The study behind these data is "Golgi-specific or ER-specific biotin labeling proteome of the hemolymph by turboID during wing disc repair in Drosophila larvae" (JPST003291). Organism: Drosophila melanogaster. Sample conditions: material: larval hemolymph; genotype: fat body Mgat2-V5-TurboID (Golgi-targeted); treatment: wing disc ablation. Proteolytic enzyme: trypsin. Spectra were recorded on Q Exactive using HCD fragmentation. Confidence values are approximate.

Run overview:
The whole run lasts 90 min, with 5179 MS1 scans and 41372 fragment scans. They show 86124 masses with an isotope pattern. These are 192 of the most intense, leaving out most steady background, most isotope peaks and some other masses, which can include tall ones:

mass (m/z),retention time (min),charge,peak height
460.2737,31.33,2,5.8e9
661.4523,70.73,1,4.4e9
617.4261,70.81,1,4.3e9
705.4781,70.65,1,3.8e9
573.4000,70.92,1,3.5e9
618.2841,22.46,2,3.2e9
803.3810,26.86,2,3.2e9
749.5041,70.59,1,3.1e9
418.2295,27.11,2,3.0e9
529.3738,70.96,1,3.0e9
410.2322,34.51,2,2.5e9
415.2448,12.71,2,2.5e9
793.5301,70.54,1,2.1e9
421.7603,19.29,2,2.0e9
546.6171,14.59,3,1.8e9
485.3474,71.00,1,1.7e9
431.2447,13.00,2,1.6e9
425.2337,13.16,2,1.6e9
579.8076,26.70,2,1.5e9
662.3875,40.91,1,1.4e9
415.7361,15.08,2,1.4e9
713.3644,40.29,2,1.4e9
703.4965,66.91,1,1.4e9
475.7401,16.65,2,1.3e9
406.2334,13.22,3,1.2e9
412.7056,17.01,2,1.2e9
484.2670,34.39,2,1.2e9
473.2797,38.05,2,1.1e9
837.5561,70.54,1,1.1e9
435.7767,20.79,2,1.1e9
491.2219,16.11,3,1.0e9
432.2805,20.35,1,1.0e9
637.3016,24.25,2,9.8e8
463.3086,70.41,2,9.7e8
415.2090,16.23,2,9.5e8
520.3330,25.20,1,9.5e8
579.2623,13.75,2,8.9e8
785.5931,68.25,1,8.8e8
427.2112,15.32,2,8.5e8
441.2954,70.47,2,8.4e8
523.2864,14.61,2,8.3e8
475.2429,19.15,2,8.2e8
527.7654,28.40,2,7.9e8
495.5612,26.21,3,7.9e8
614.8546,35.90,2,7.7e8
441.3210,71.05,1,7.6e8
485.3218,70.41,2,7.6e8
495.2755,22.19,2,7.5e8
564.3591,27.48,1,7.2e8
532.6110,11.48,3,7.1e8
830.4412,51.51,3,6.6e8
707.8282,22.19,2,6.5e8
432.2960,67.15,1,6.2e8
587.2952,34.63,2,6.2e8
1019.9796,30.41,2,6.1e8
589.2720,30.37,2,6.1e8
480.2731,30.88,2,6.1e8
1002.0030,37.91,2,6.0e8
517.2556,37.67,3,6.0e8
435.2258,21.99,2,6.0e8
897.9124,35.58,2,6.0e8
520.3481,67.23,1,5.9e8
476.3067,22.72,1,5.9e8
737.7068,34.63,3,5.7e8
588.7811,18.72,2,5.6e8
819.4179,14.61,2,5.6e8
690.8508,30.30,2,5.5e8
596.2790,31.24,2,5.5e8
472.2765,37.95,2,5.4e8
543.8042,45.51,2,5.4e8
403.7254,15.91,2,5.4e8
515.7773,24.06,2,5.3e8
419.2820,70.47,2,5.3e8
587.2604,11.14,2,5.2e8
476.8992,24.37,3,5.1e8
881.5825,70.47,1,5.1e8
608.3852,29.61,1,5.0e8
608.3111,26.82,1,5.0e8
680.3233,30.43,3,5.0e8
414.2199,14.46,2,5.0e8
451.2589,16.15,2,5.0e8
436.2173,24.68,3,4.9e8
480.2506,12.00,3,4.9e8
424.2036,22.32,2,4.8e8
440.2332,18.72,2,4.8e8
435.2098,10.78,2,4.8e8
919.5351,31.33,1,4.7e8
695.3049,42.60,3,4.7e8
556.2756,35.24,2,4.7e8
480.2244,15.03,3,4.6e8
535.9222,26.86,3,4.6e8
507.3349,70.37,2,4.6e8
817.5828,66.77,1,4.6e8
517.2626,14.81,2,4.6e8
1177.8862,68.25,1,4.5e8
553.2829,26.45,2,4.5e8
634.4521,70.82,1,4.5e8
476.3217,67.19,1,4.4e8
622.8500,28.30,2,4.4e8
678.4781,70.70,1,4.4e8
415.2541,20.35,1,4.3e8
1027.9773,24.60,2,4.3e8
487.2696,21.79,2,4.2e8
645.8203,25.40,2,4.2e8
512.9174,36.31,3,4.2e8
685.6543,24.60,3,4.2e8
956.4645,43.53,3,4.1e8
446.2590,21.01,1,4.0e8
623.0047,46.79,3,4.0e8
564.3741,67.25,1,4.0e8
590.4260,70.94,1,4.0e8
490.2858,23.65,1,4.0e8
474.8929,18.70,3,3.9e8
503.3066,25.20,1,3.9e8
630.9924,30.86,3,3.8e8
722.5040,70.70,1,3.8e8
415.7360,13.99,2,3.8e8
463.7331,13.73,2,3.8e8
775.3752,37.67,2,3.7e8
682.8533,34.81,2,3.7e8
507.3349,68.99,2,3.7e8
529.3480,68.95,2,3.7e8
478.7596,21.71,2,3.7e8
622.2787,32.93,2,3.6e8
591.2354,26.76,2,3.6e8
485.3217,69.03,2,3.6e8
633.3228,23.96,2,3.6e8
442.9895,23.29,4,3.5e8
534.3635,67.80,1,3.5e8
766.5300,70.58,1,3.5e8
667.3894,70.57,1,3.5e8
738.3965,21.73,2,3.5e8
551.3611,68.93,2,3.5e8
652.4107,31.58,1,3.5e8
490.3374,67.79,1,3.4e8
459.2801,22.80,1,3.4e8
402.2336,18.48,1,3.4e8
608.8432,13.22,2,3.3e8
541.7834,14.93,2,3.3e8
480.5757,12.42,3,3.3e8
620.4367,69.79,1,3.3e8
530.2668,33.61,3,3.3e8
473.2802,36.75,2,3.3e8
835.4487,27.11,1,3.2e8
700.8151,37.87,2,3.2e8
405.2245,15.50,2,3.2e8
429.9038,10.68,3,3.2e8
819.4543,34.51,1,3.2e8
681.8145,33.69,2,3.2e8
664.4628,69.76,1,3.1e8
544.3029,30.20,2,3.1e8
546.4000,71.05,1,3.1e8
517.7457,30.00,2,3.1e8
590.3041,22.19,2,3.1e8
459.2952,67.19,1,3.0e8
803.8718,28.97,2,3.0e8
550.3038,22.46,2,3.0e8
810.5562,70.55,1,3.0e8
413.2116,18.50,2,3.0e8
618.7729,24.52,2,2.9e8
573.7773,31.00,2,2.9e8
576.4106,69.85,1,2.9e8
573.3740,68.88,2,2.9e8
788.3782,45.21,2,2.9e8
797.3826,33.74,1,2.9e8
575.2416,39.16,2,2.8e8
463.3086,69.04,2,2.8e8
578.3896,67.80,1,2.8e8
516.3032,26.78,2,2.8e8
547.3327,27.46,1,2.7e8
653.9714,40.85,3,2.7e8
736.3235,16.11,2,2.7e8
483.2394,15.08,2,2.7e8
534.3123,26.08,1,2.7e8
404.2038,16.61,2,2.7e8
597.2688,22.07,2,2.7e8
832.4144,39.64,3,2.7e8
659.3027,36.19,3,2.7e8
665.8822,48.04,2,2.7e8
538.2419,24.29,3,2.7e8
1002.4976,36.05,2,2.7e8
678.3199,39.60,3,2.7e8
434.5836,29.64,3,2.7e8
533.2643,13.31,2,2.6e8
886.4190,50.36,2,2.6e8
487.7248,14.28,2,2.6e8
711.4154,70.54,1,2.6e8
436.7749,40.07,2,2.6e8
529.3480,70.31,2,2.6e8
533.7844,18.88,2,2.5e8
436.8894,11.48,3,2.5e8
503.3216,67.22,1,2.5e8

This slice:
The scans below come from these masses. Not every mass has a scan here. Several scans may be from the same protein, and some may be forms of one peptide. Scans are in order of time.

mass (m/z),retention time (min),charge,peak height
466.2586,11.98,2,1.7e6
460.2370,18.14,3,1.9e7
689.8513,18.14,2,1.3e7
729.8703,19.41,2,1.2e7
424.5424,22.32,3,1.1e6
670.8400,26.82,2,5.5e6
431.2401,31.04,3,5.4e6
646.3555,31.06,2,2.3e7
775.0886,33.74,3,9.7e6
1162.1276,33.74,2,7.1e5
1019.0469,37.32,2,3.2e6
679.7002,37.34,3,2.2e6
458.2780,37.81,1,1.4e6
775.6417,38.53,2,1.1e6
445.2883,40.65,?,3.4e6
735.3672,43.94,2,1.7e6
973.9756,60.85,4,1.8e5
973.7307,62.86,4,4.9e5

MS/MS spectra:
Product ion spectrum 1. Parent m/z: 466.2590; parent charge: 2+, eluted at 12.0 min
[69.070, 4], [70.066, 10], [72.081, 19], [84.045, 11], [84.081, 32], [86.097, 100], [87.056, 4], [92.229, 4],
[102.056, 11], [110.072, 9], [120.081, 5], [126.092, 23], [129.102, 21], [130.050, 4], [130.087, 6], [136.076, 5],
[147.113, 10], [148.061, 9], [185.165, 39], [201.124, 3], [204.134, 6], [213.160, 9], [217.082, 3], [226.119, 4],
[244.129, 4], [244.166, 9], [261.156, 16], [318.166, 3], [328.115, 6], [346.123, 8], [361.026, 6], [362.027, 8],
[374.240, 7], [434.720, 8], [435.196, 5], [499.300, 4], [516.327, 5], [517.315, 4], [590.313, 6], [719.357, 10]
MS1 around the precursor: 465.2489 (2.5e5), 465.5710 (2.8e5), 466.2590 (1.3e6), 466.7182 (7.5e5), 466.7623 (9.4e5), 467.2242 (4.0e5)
Call: IVESEINK 99%
Peak identities:
| m/z | ion |
|---|---|
| 147.113 | y1 |
| 261.156 | y2 |
| 374.240 | y3 |
| 590.313 | y5 |
| 719.357 | y6 |
| 213.160 | b2 |
| 129.102 | y1-H2O |
| 130.087 | y1-NH3 |
| 244.129 | y2-NH3 |
| 185.165 | a2 |
| 217.082 | internal ES |
| 328.115 | internal ESE-H2O |
| 346.123 | internal ESE |
| 72.081 | immonium V |
| 84.045 | immonium E-H2O |
| 84.081 | immonium K-NH3 |
| 86.097 | immonium L/I |
| 87.056 | immonium N |
| 102.056 | immonium E |

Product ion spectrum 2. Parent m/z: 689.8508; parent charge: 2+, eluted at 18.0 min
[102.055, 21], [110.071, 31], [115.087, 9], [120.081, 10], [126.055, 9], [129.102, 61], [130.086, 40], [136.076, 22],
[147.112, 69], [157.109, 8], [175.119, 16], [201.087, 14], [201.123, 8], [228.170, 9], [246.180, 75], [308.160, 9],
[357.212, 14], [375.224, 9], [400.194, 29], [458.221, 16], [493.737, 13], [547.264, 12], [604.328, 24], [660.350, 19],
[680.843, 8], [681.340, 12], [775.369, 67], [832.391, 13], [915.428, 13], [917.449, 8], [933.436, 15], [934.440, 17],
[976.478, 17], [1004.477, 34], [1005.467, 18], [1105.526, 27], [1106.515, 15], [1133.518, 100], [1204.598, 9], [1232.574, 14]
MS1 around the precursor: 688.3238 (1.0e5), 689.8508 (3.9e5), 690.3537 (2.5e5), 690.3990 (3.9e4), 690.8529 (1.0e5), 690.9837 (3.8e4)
Call: RQDFIDGTAEVK 99%
Peak identities:
| m/z | ion |
|---|---|
| 147.112 | y1 |
| 246.180 | y2 |
| 375.224 | y3 |
| 604.328 | y6 |
| 400.194 | b3 |
| 547.264 | b4 |
| 660.350 | b5 |
| 775.369 | b6 |
| 832.391 | b7 |
| 933.436 | b8 |
| 1004.477 | b9 |
| 1133.518 | b10 |
| 1232.574 | b11 |
| 129.102 | y1-H2O |
| 130.086 | y1-NH3 |
| 228.170 | y2-H2O |
| 357.212 | y3-H2O |
| 915.428 | b8-H2O |
| 458.221 | b8-H2O^2 |
| 493.737 | b9-H2O^2 |
| 976.478 | a9 |
| 1105.526 | a10 |
| 1204.598 | a11 |
| 680.843 | precursor-H2O^2 |
| 681.340 | precursor-NH3^2 |
| 201.087 | internal AE |
| 102.055 | immonium E |
| 120.081 | immonium F |
| 934.440 | b8 isotope |

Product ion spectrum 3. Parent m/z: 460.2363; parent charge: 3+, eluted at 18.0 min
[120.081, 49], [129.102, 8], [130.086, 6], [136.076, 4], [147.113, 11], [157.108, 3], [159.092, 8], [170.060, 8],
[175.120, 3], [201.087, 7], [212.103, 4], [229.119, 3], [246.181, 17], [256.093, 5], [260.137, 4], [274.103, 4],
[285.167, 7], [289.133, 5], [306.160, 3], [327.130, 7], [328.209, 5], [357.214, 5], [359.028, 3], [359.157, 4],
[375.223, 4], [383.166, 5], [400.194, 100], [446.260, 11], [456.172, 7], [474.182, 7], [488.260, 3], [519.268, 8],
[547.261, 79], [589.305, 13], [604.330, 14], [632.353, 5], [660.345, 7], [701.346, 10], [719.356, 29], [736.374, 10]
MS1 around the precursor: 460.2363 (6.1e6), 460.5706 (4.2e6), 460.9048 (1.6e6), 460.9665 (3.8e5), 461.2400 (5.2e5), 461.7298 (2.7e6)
Same neutral mass as scan 2, in a different charge state and at about the same time. Shared peaks include scan 2's b3, b4, b5, y1, y2, y3 and y6.
Call: RQDFIDGTAEVK 99%
Peak identities:
| m/z | ion |
|---|---|
| 147.113 | y1 |
| 246.181 | y2 |
| 375.223 | y3 |
| 446.260 | y4 |
| 604.330 | y6 |
| 719.356 | y7 |
| 285.167 | b2 |
| 400.194 | b3 |
| 547.261 | b4 |
| 660.345 | b5 |
| 129.102 | y1-H2O |
| 130.086 | y1-NH3 |
| 357.214 | y3-H2O |
| 701.346 | y7-H2O |
| 383.166 | b3-NH3 |
| 519.268 | a4 |
| 632.353 | a5 |
| 201.087 | internal AE |
| 229.119 | internal ID |
| 256.093 | internal DGT-H2O |
| 274.103 | internal DGT |
| 359.157 | internal GTAE |
| 120.081 | immonium F |

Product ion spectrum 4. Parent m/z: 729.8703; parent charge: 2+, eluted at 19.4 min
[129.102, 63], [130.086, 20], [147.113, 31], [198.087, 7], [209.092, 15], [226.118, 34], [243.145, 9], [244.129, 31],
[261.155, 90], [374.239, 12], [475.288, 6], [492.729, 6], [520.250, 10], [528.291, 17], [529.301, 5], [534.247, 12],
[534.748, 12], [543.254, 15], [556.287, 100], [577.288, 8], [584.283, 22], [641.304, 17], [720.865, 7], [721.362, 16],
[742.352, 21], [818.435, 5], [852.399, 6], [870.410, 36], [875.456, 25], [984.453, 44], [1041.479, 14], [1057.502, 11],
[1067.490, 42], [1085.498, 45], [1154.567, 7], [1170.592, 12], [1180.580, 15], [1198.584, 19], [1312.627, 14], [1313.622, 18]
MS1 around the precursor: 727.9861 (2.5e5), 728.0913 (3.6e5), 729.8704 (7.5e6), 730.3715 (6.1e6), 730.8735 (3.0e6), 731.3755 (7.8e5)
Compared with scan 1, this peptide measures about 527.22 Da heavier. Shared peaks include scan 1's y1, y2 and y3.
Call: GFWHIVESEINK 65%
Peak identities:
| m/z | ion |
|---|---|
| 147.113 | y1 |
| 261.155 | y2 |
| 374.239 | y3 |
| 1085.498 | b9 |
| 543.254 | b9^2 |
| 1198.584 | b10 |
| 1312.627 | b11 |
| 129.102 | y1-H2O |
| 130.086 | y1-NH3 |
| 243.145 | y2-H2O |
| 244.129 | y2-NH3 |
| 1067.490 | b9-H2O |
| 534.247 | b9-H2O^2 |
| 1180.580 | b10-H2O |
| 1057.502 | a9 |
| 1170.592 | a10 |
| 720.865 | precursor-H2O^2 |
| 721.362 | precursor-NH3^2 |
| 534.748 | b9-H2O^2 isotope |
| 1313.622 | b11 isotope |

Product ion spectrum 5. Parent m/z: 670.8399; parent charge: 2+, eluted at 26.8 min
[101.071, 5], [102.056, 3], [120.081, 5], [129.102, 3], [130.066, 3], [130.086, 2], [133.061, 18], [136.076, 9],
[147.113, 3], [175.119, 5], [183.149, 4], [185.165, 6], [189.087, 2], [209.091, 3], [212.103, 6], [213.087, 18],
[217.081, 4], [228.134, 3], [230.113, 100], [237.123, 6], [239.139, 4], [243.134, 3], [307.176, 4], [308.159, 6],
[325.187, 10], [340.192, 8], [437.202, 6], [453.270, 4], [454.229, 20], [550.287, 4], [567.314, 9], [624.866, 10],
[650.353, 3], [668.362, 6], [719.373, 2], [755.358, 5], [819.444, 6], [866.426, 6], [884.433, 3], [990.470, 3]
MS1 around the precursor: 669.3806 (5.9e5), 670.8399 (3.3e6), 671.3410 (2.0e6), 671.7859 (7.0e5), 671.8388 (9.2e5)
Call: NPIEITSEVQPN 99%
Peak identities:
| m/z | ion |
|---|---|
| 133.061 | y1 |
| 230.113 | y2 |
| 212.103 | b2 |
| 325.187 | b3 |
| 454.229 | b4 |
| 567.314 | b5 |
| 668.362 | b6 |
| 884.433 | b8 |
| 213.087 | y2-NH3 |
| 307.176 | b3-H2O |
| 308.159 | b3-NH3 |
| 437.202 | b4-NH3 |
| 550.287 | b5-NH3 |
| 650.353 | b6-H2O |
| 866.426 | b8-H2O |
| 189.087 | internal TS |
| 217.081 | internal SE |
| 228.134 | internal VQ |
| 243.134 | internal IE |
| 453.270 | internal PIEI |
| 101.071 | immonium Q |
| 102.056 | immonium E |

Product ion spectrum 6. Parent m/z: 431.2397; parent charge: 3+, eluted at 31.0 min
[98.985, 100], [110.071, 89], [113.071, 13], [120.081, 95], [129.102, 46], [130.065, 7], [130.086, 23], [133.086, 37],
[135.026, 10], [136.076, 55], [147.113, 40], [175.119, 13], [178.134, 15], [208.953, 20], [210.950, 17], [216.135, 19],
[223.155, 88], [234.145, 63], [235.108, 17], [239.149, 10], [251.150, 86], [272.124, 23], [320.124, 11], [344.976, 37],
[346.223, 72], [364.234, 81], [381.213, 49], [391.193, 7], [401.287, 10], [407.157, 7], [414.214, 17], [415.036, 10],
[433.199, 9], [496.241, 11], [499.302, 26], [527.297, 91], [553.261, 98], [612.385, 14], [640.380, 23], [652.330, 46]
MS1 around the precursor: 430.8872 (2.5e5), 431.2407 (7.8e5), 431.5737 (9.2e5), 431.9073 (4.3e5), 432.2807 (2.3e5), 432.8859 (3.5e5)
Call: HIIYIVGDFSK 99%
Peak identities:
| m/z | ion |
|---|---|
| 147.113 | y1 |
| 234.145 | y2 |
| 381.213 | y3 |
| 496.241 | y4 |
| 553.261 | y5 |
| 652.330 | y6 |
| 251.150 | b2 |
| 364.234 | b3 |
| 527.297 | b4 |
| 640.380 | b5 |
| 129.102 | y1-H2O |
| 130.086 | y1-NH3 |
| 216.135 | y2-H2O |
| 346.223 | b3-H2O |
| 223.155 | a2 |
| 499.302 | a4 |
| 612.385 | a5 |
| 235.108 | internal FS |
| 272.124 | internal VGD |
| 320.124 | internal GDF |
| 407.157 | internal GDFS |
| 110.071 | immonium H |
| 120.081 | immonium F |
| 136.076 | immonium Y |

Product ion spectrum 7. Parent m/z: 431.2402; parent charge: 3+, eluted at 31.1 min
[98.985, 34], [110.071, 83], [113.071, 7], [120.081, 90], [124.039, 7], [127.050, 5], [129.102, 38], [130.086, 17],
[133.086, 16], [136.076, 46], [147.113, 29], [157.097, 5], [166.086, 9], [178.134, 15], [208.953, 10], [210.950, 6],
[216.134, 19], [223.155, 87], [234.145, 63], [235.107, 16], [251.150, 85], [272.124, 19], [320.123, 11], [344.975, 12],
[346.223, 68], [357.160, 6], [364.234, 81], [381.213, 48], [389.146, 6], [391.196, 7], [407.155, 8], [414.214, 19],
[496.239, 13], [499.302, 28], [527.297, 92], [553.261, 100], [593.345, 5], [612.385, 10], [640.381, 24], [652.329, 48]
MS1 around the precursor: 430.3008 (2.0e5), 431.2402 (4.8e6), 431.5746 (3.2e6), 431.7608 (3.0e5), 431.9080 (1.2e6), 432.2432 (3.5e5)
The same precursor as scan 6 and at about the same time. The peaks in common include scan 6's b4, b5, y1, y2, y3, y4, y5 and y6.
Call: HIIYIVGDFSK 99%
Peak identities:
| m/z | ion |
|---|---|
| 147.113 | y1 |
| 234.145 | y2 |
| 381.213 | y3 |
| 496.239 | y4 |
| 553.261 | y5 |
| 652.329 | y6 |
| 251.150 | b2 |
| 364.234 | b3 |
| 527.297 | b4 |
| 640.381 | b5 |
| 129.102 | y1-H2O |
| 130.086 | y1-NH3 |
| 216.134 | y2-H2O |
| 346.223 | b3-H2O |
| 223.155 | a2 |
| 499.302 | a4 |
| 612.385 | a5 |
| 157.097 | internal VG |
| 235.107 | internal FS |
| 272.124 | internal VGD |
| 320.123 | internal GDF |
| 407.155 | internal GDFS |
| 110.071 | immonium H |
| 120.081 | immonium F |
| 136.076 | immonium Y |

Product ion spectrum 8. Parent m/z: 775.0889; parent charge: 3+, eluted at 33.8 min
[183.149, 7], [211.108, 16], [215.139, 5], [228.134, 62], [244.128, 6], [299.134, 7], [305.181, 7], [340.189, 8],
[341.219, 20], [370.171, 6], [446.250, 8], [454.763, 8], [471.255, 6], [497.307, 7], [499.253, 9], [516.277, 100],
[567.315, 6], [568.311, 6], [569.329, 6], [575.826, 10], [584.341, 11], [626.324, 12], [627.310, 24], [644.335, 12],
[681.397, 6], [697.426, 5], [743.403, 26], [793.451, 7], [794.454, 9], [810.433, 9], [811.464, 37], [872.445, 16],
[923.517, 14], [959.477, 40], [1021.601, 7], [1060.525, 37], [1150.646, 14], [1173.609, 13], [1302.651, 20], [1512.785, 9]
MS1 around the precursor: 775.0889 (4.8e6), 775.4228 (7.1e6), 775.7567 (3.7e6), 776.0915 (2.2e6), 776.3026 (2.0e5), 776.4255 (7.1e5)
Call: VQILDKNPIEITSEVQPNSAK 99%
Peak identities:
| m/z | ion |
|---|---|
| 305.181 | y3 |
| 516.277 | y5 |
| 644.335 | y6 |
| 743.403 | y7 |
| 872.445 | y8 |
| 959.477 | y9 |
| 1060.525 | y10 |
| 1173.609 | y11 |
| 1302.651 | y12 |
| 1512.785 | y14 |
| 228.134 | b2 |
| 341.219 | b3 |
| 569.329 | b5 |
| 697.426 | b6 |
| 811.464 | b7 |
| 454.763 | b8^2 |
| 1021.601 | b9 |
| 1150.646 | b10 |
| 575.826 | b10^2 |
| 499.253 | y5-NH3 |
| 626.324 | y6-H2O |
| 627.310 | y6-NH3 |
| 211.108 | b2-NH3 |
| 793.451 | b7-H2O |
| 446.250 | b8-NH3^2 |
| 567.315 | b10-NH3^2 |
| 215.139 | internal IT |
| 244.128 | internal DK |
| 299.134 | internal PNS |
| 340.189 | internal PIE |
| 370.171 | internal PNSA |
| 471.255 | internal LDKN |

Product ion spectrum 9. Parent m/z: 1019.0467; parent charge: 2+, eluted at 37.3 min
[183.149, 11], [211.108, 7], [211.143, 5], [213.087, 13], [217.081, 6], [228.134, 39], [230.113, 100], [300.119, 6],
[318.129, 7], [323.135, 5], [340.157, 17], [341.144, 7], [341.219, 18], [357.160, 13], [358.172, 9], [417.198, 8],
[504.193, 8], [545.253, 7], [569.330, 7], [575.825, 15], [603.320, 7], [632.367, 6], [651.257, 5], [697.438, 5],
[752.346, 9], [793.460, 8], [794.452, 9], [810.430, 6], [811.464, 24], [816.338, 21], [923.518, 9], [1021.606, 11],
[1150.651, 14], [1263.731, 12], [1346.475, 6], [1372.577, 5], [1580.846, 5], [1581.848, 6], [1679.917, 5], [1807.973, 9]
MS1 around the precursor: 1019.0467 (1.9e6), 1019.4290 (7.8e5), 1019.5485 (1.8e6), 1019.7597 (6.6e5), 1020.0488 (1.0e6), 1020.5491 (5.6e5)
Relative to scan 8, the neutral mass is about 286.17 Da lighter. Recurring here: scan 8's b2, b3, b5, b7, b9, b10 and b10^2. Moved by the same mass: that scan's y5 to 230.113 (y2 here), y6 to 358.172 (y3 here).
Call: VQILDKNPIEITSEVQPN 99%
Peak identities:
| m/z | ion |
|---|---|
| 230.113 | y2 |
| 358.172 | y3 |
| 228.134 | b2 |
| 341.219 | b3 |
| 569.330 | b5 |
| 811.464 | b7 |
| 1021.606 | b9 |
| 1150.651 | b10 |
| 575.825 | b10^2 |
| 1263.731 | b11 |
| 632.367 | b11^2 |
| 1580.846 | b14 |
| 1679.917 | b15 |
| 1807.973 | b16 |
| 213.087 | y2-NH3 |
| 341.144 | y3-NH3 |
| 211.108 | b2-NH3 |
| 793.460 | b7-H2O |
| 183.149 | internal PI-CO |
| 211.143 | internal PI |
| 217.081 | internal SE |
| 300.119 | internal TSE-H2O |
| 318.129 | internal TSE |
| 417.198 | internal TSEV |
| 1581.848 | b14 isotope |

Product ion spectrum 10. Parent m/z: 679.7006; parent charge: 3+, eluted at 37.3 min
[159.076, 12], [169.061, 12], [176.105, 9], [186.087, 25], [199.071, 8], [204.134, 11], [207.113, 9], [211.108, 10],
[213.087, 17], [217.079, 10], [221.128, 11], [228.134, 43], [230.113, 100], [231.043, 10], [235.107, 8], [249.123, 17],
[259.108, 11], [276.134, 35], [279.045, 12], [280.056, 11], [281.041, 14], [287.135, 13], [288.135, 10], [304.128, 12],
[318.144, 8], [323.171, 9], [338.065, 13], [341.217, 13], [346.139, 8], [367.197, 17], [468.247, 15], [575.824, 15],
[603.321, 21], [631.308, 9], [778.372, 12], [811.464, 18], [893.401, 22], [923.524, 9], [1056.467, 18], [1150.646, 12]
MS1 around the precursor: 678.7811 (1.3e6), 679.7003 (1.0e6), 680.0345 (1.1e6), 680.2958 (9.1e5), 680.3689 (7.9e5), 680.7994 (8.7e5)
The same neutral mass as scan 9, in a different charge state and at about the same time. The peaks in common include scan 9's b2, b3, b7, b10, b10^2 and y2.
Call: VQILDKNPIEITSEVQPN 90%
Peak identities:
| m/z | ion |
|---|---|
| 230.113 | y2 |
| 228.134 | b2 |
| 341.217 | b3 |
| 811.464 | b7 |
| 1150.646 | b10 |
| 575.824 | b10^2 |
| 213.087 | y2-NH3 |
| 211.108 | b2-NH3 |

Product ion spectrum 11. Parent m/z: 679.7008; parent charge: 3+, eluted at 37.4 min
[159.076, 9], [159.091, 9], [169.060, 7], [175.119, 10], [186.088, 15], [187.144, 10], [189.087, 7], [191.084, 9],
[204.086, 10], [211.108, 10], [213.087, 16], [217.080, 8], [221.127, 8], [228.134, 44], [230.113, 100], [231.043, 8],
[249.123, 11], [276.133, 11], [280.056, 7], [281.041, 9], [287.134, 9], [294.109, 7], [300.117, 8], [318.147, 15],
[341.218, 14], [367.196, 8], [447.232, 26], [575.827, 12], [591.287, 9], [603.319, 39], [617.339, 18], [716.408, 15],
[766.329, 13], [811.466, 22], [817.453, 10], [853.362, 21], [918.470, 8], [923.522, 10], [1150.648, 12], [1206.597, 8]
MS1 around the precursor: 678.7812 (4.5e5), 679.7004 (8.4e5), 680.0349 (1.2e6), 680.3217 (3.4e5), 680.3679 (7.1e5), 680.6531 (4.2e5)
Same precursor as scan 10 and at about the same time. Shared peaks include scan 10's b2, b3, b7, b10, b10^2 and y2.
Call: VQILDKNPIEITSEVQPN 90%
Peak identities:
| m/z | ion |
|---|---|
| 230.113 | y2 |
| 228.134 | b2 |
| 341.218 | b3 |
| 811.466 | b7 |
| 1150.648 | b10 |
| 575.827 | b10^2 |
| 213.087 | y2-NH3 |
| 211.108 | b2-NH3 |

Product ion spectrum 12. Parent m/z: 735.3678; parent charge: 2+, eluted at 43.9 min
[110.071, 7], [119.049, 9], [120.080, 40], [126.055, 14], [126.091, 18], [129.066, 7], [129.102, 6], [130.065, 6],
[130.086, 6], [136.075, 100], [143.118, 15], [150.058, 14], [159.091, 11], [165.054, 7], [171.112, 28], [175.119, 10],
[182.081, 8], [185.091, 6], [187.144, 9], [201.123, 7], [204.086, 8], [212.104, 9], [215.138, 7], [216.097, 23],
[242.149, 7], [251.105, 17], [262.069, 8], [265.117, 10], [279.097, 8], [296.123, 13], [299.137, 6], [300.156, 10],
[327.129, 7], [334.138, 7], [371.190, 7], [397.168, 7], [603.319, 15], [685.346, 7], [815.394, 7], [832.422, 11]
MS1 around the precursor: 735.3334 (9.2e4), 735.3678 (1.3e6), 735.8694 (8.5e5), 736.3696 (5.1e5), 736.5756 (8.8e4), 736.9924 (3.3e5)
Call: VALDATNFLQTNY 99%
Peak identities:
| m/z | ion |
|---|---|
| 182.081 | y1 |
| 296.123 | y2 |
| 397.168 | y3 |
| 171.112 | b2 |
| 685.346 | b7 |
| 832.422 | b8 |
| 279.097 | y2-NH3 |
| 815.394 | b8-NH3 |
| 143.118 | a2 |
| 216.097 | internal TN |
| 242.149 | internal LQ |
| 300.156 | internal ALD |
| 371.190 | internal ALDA |
| 120.080 | immonium F |
| 136.075 | immonium Y |

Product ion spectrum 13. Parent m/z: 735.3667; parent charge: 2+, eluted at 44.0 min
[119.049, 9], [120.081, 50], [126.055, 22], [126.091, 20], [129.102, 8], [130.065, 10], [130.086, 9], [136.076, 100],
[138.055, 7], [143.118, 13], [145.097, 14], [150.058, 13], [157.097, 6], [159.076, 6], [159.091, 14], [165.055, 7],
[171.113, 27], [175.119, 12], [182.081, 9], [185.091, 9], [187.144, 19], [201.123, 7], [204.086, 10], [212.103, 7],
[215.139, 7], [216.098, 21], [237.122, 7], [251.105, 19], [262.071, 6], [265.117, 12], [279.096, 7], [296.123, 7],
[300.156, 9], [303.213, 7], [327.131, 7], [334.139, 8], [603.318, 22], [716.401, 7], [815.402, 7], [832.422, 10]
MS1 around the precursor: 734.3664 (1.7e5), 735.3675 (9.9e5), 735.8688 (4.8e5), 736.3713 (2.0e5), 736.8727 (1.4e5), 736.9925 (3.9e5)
Same precursor as scan 12 and at about the same time. Shared peaks include scan 12's b2, b8, y1 and y2.
Call: VALDATNFLQTNY 75%
Peak identities:
| m/z | ion |
|---|---|
| 182.081 | y1 |
| 296.123 | y2 |
| 171.113 | b2 |
| 832.422 | b8 |
| 279.096 | y2-NH3 |
| 815.402 | b8-NH3 |
| 143.118 | a2 |
| 216.098 | internal TN |
| 300.156 | internal ALD |
| 120.081 | immonium F |
| 136.076 | immonium Y |

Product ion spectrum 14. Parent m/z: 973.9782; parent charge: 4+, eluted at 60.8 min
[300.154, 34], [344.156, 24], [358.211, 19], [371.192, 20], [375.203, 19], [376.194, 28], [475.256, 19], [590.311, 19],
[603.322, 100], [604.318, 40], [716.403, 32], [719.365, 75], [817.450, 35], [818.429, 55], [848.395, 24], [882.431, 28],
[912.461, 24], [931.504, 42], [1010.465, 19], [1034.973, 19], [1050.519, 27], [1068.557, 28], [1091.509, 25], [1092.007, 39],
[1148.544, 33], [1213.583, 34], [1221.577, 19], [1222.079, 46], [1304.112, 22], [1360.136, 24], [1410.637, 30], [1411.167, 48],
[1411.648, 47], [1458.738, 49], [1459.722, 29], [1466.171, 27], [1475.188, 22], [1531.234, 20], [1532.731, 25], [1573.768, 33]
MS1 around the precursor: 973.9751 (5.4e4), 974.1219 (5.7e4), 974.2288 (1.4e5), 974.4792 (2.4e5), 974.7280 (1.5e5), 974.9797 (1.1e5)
Call: VALDATNFLQTNYFINEDHLN[Deamidated]GFWHIVESEINK 85%
Peak identities:
| m/z | ion |
|---|---|
| 590.311 | y5 |
| 719.365 | y6 |
| 818.429 | y7 |
| 931.504 | y8 |
| 1068.557 | y9 |
| 1458.738 | y12 |
| 1573.768 | y13 |
| 912.461 | y15^2 |
| 1091.509 | y18^2 |
| 1221.577 | y20^2 |
| 1360.136 | y22^2 |
| 1531.234 | y25^2 |
| 1466.171 | y24-NH3^2 |
| 300.154 | internal ALD |
| 344.156 | internal QTN |
| 371.192 | internal ALDA |
| 375.203 | internal NFL |
| 1092.007 | y18^2 isotope |
| 1222.079 | y20^2 isotope |

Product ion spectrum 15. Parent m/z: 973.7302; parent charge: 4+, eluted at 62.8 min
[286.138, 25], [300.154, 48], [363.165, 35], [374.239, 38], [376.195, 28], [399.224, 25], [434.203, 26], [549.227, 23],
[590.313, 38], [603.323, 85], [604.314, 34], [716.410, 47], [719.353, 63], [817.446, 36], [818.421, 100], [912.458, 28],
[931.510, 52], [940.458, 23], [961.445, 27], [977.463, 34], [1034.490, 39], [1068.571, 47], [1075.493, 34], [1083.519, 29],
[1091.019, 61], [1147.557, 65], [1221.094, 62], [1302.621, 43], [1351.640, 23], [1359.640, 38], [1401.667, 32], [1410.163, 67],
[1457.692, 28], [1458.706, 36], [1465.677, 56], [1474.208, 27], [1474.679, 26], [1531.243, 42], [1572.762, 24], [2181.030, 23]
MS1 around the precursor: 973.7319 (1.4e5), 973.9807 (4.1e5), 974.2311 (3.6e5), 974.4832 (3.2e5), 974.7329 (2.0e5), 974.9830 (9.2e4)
Relative to scan 14, this peptide measures about 0.99 Da lighter. Recurring here: scan 14's y5, y6, y7, y8 and y9. Shifted by that mass, divided by the ion's charge: that scan's y13 to 1572.762, y18^2 to 1091.019, y20^2 to 1221.094, y22^2 to 1359.640.
Call: VALDATNFLQTNYFINEDHLNGFWHIVESEINK 90%
Peak identities:
| m/z | ion |
|---|---|
| 374.239 | y3 |
| 590.313 | y5 |
| 719.353 | y6 |
| 818.421 | y7 |
| 931.510 | y8 |
| 1068.571 | y9 |
| 1572.762 | y13 |
| 2181.030 | y18 |
| 1091.019 | y18^2 |
| 1147.557 | y19^2 |
| 1221.094 | y20^2 |
| 1302.621 | y21^2 |
| 1359.640 | y22^2 |
| 1410.163 | y23^2 |
| 940.458 | y23^3 |
| 1474.208 | y24^2 |
| 399.224 | b4 |
| 1401.667 | y23-NH3^2 |
| 1465.677 | y24-NH3^2 |
| 300.154 | internal ALD |
| 363.165 | internal TNF |
| 434.203 | internal ATNF |

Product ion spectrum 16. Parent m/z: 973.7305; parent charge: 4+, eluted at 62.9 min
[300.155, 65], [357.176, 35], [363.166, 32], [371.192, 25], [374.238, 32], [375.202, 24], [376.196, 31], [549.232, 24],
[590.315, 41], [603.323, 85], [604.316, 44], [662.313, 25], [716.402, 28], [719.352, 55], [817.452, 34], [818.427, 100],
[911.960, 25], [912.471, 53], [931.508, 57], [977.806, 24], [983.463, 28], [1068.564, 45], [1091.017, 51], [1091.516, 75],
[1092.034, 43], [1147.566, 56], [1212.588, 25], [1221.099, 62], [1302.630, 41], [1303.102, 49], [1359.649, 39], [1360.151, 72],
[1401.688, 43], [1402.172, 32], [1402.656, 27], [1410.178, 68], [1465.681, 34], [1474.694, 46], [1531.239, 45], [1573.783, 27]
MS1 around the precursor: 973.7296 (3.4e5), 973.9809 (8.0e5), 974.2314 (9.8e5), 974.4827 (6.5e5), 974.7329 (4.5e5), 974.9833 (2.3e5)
Same precursor as scan 15 and at about the same time. Recurring here: that scan's y8, y9, y18^2, y19^2, y20^2, y21^2, y22^2 and y23^2.
Call: VALDATNFLQTNYFINEDHLNGFWHIVESEINK 90%
Peak identities:
| m/z | ion |
|---|---|
| 374.238 | y3 |
| 590.315 | y5 |
| 719.352 | y6 |
| 818.427 | y7 |
| 931.508 | y8 |
| 1068.564 | y9 |
| 911.960 | y15^2 |
| 1091.017 | y18^2 |
| 1147.566 | y19^2 |
| 1221.099 | y20^2 |
| 1302.630 | y21^2 |
| 1359.649 | y22^2 |
| 1410.178 | y23^2 |
| 1212.588 | y20-NH3^2 |
| 1465.681 | y24-NH3^2 |
| 300.155 | internal ALD |
| 357.176 | internal INE |
| 363.166 | internal TNF |
| 371.192 | internal ALDA |
| 375.202 | internal NFL |
| 1091.516 | y18^2 isotope |
| 1360.151 | y22^2 isotope |

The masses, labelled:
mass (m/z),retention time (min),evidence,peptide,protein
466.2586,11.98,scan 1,IVESEINK,apolpp
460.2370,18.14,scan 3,RQDFIDGTAEVK,apolpp
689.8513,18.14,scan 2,RQDFIDGTAEVK,apolpp
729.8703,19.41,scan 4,GFWHIVESEINK (uncertain),"apolpp, if the peptide is right"
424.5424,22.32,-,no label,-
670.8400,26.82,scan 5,NPIEITSEVQPN,apolpp
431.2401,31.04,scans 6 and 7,HIIYIVGDFSK,apolpp
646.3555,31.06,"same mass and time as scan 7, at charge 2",HIIYIVGDFSK,apolpp
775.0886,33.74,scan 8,VQILDKNPIEITSEVQPNSAK,apolpp
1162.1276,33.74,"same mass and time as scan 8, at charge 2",VQILDKNPIEITSEVQPNSAK,apolpp
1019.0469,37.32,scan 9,VQILDKNPIEITSEVQPN,apolpp
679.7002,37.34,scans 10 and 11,VQILDKNPIEITSEVQPN,apolpp
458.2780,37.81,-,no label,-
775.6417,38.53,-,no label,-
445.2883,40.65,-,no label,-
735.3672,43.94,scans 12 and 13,VALDATNFLQTNY,apolpp
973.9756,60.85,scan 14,VALDATNFLQTNYFINEDHLN[Deamidated]GFWHIVESEINK,apolpp
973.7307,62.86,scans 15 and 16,VALDATNFLQTNYFINEDHLNGFWHIVESEINK,apolpp

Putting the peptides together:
- Scans 1, 2, 3, 5, 6, 7, 8, 9, 10, 11, 12, 14, 15 and 16: 8 peptides of Apolipophorins (apolpp, Q9V496). These scans cover residues 2323-2333, 2344-2364, 2369-2380 and 2401-2433 of its 3351 residues. Scans 4 and 13 may belong here too.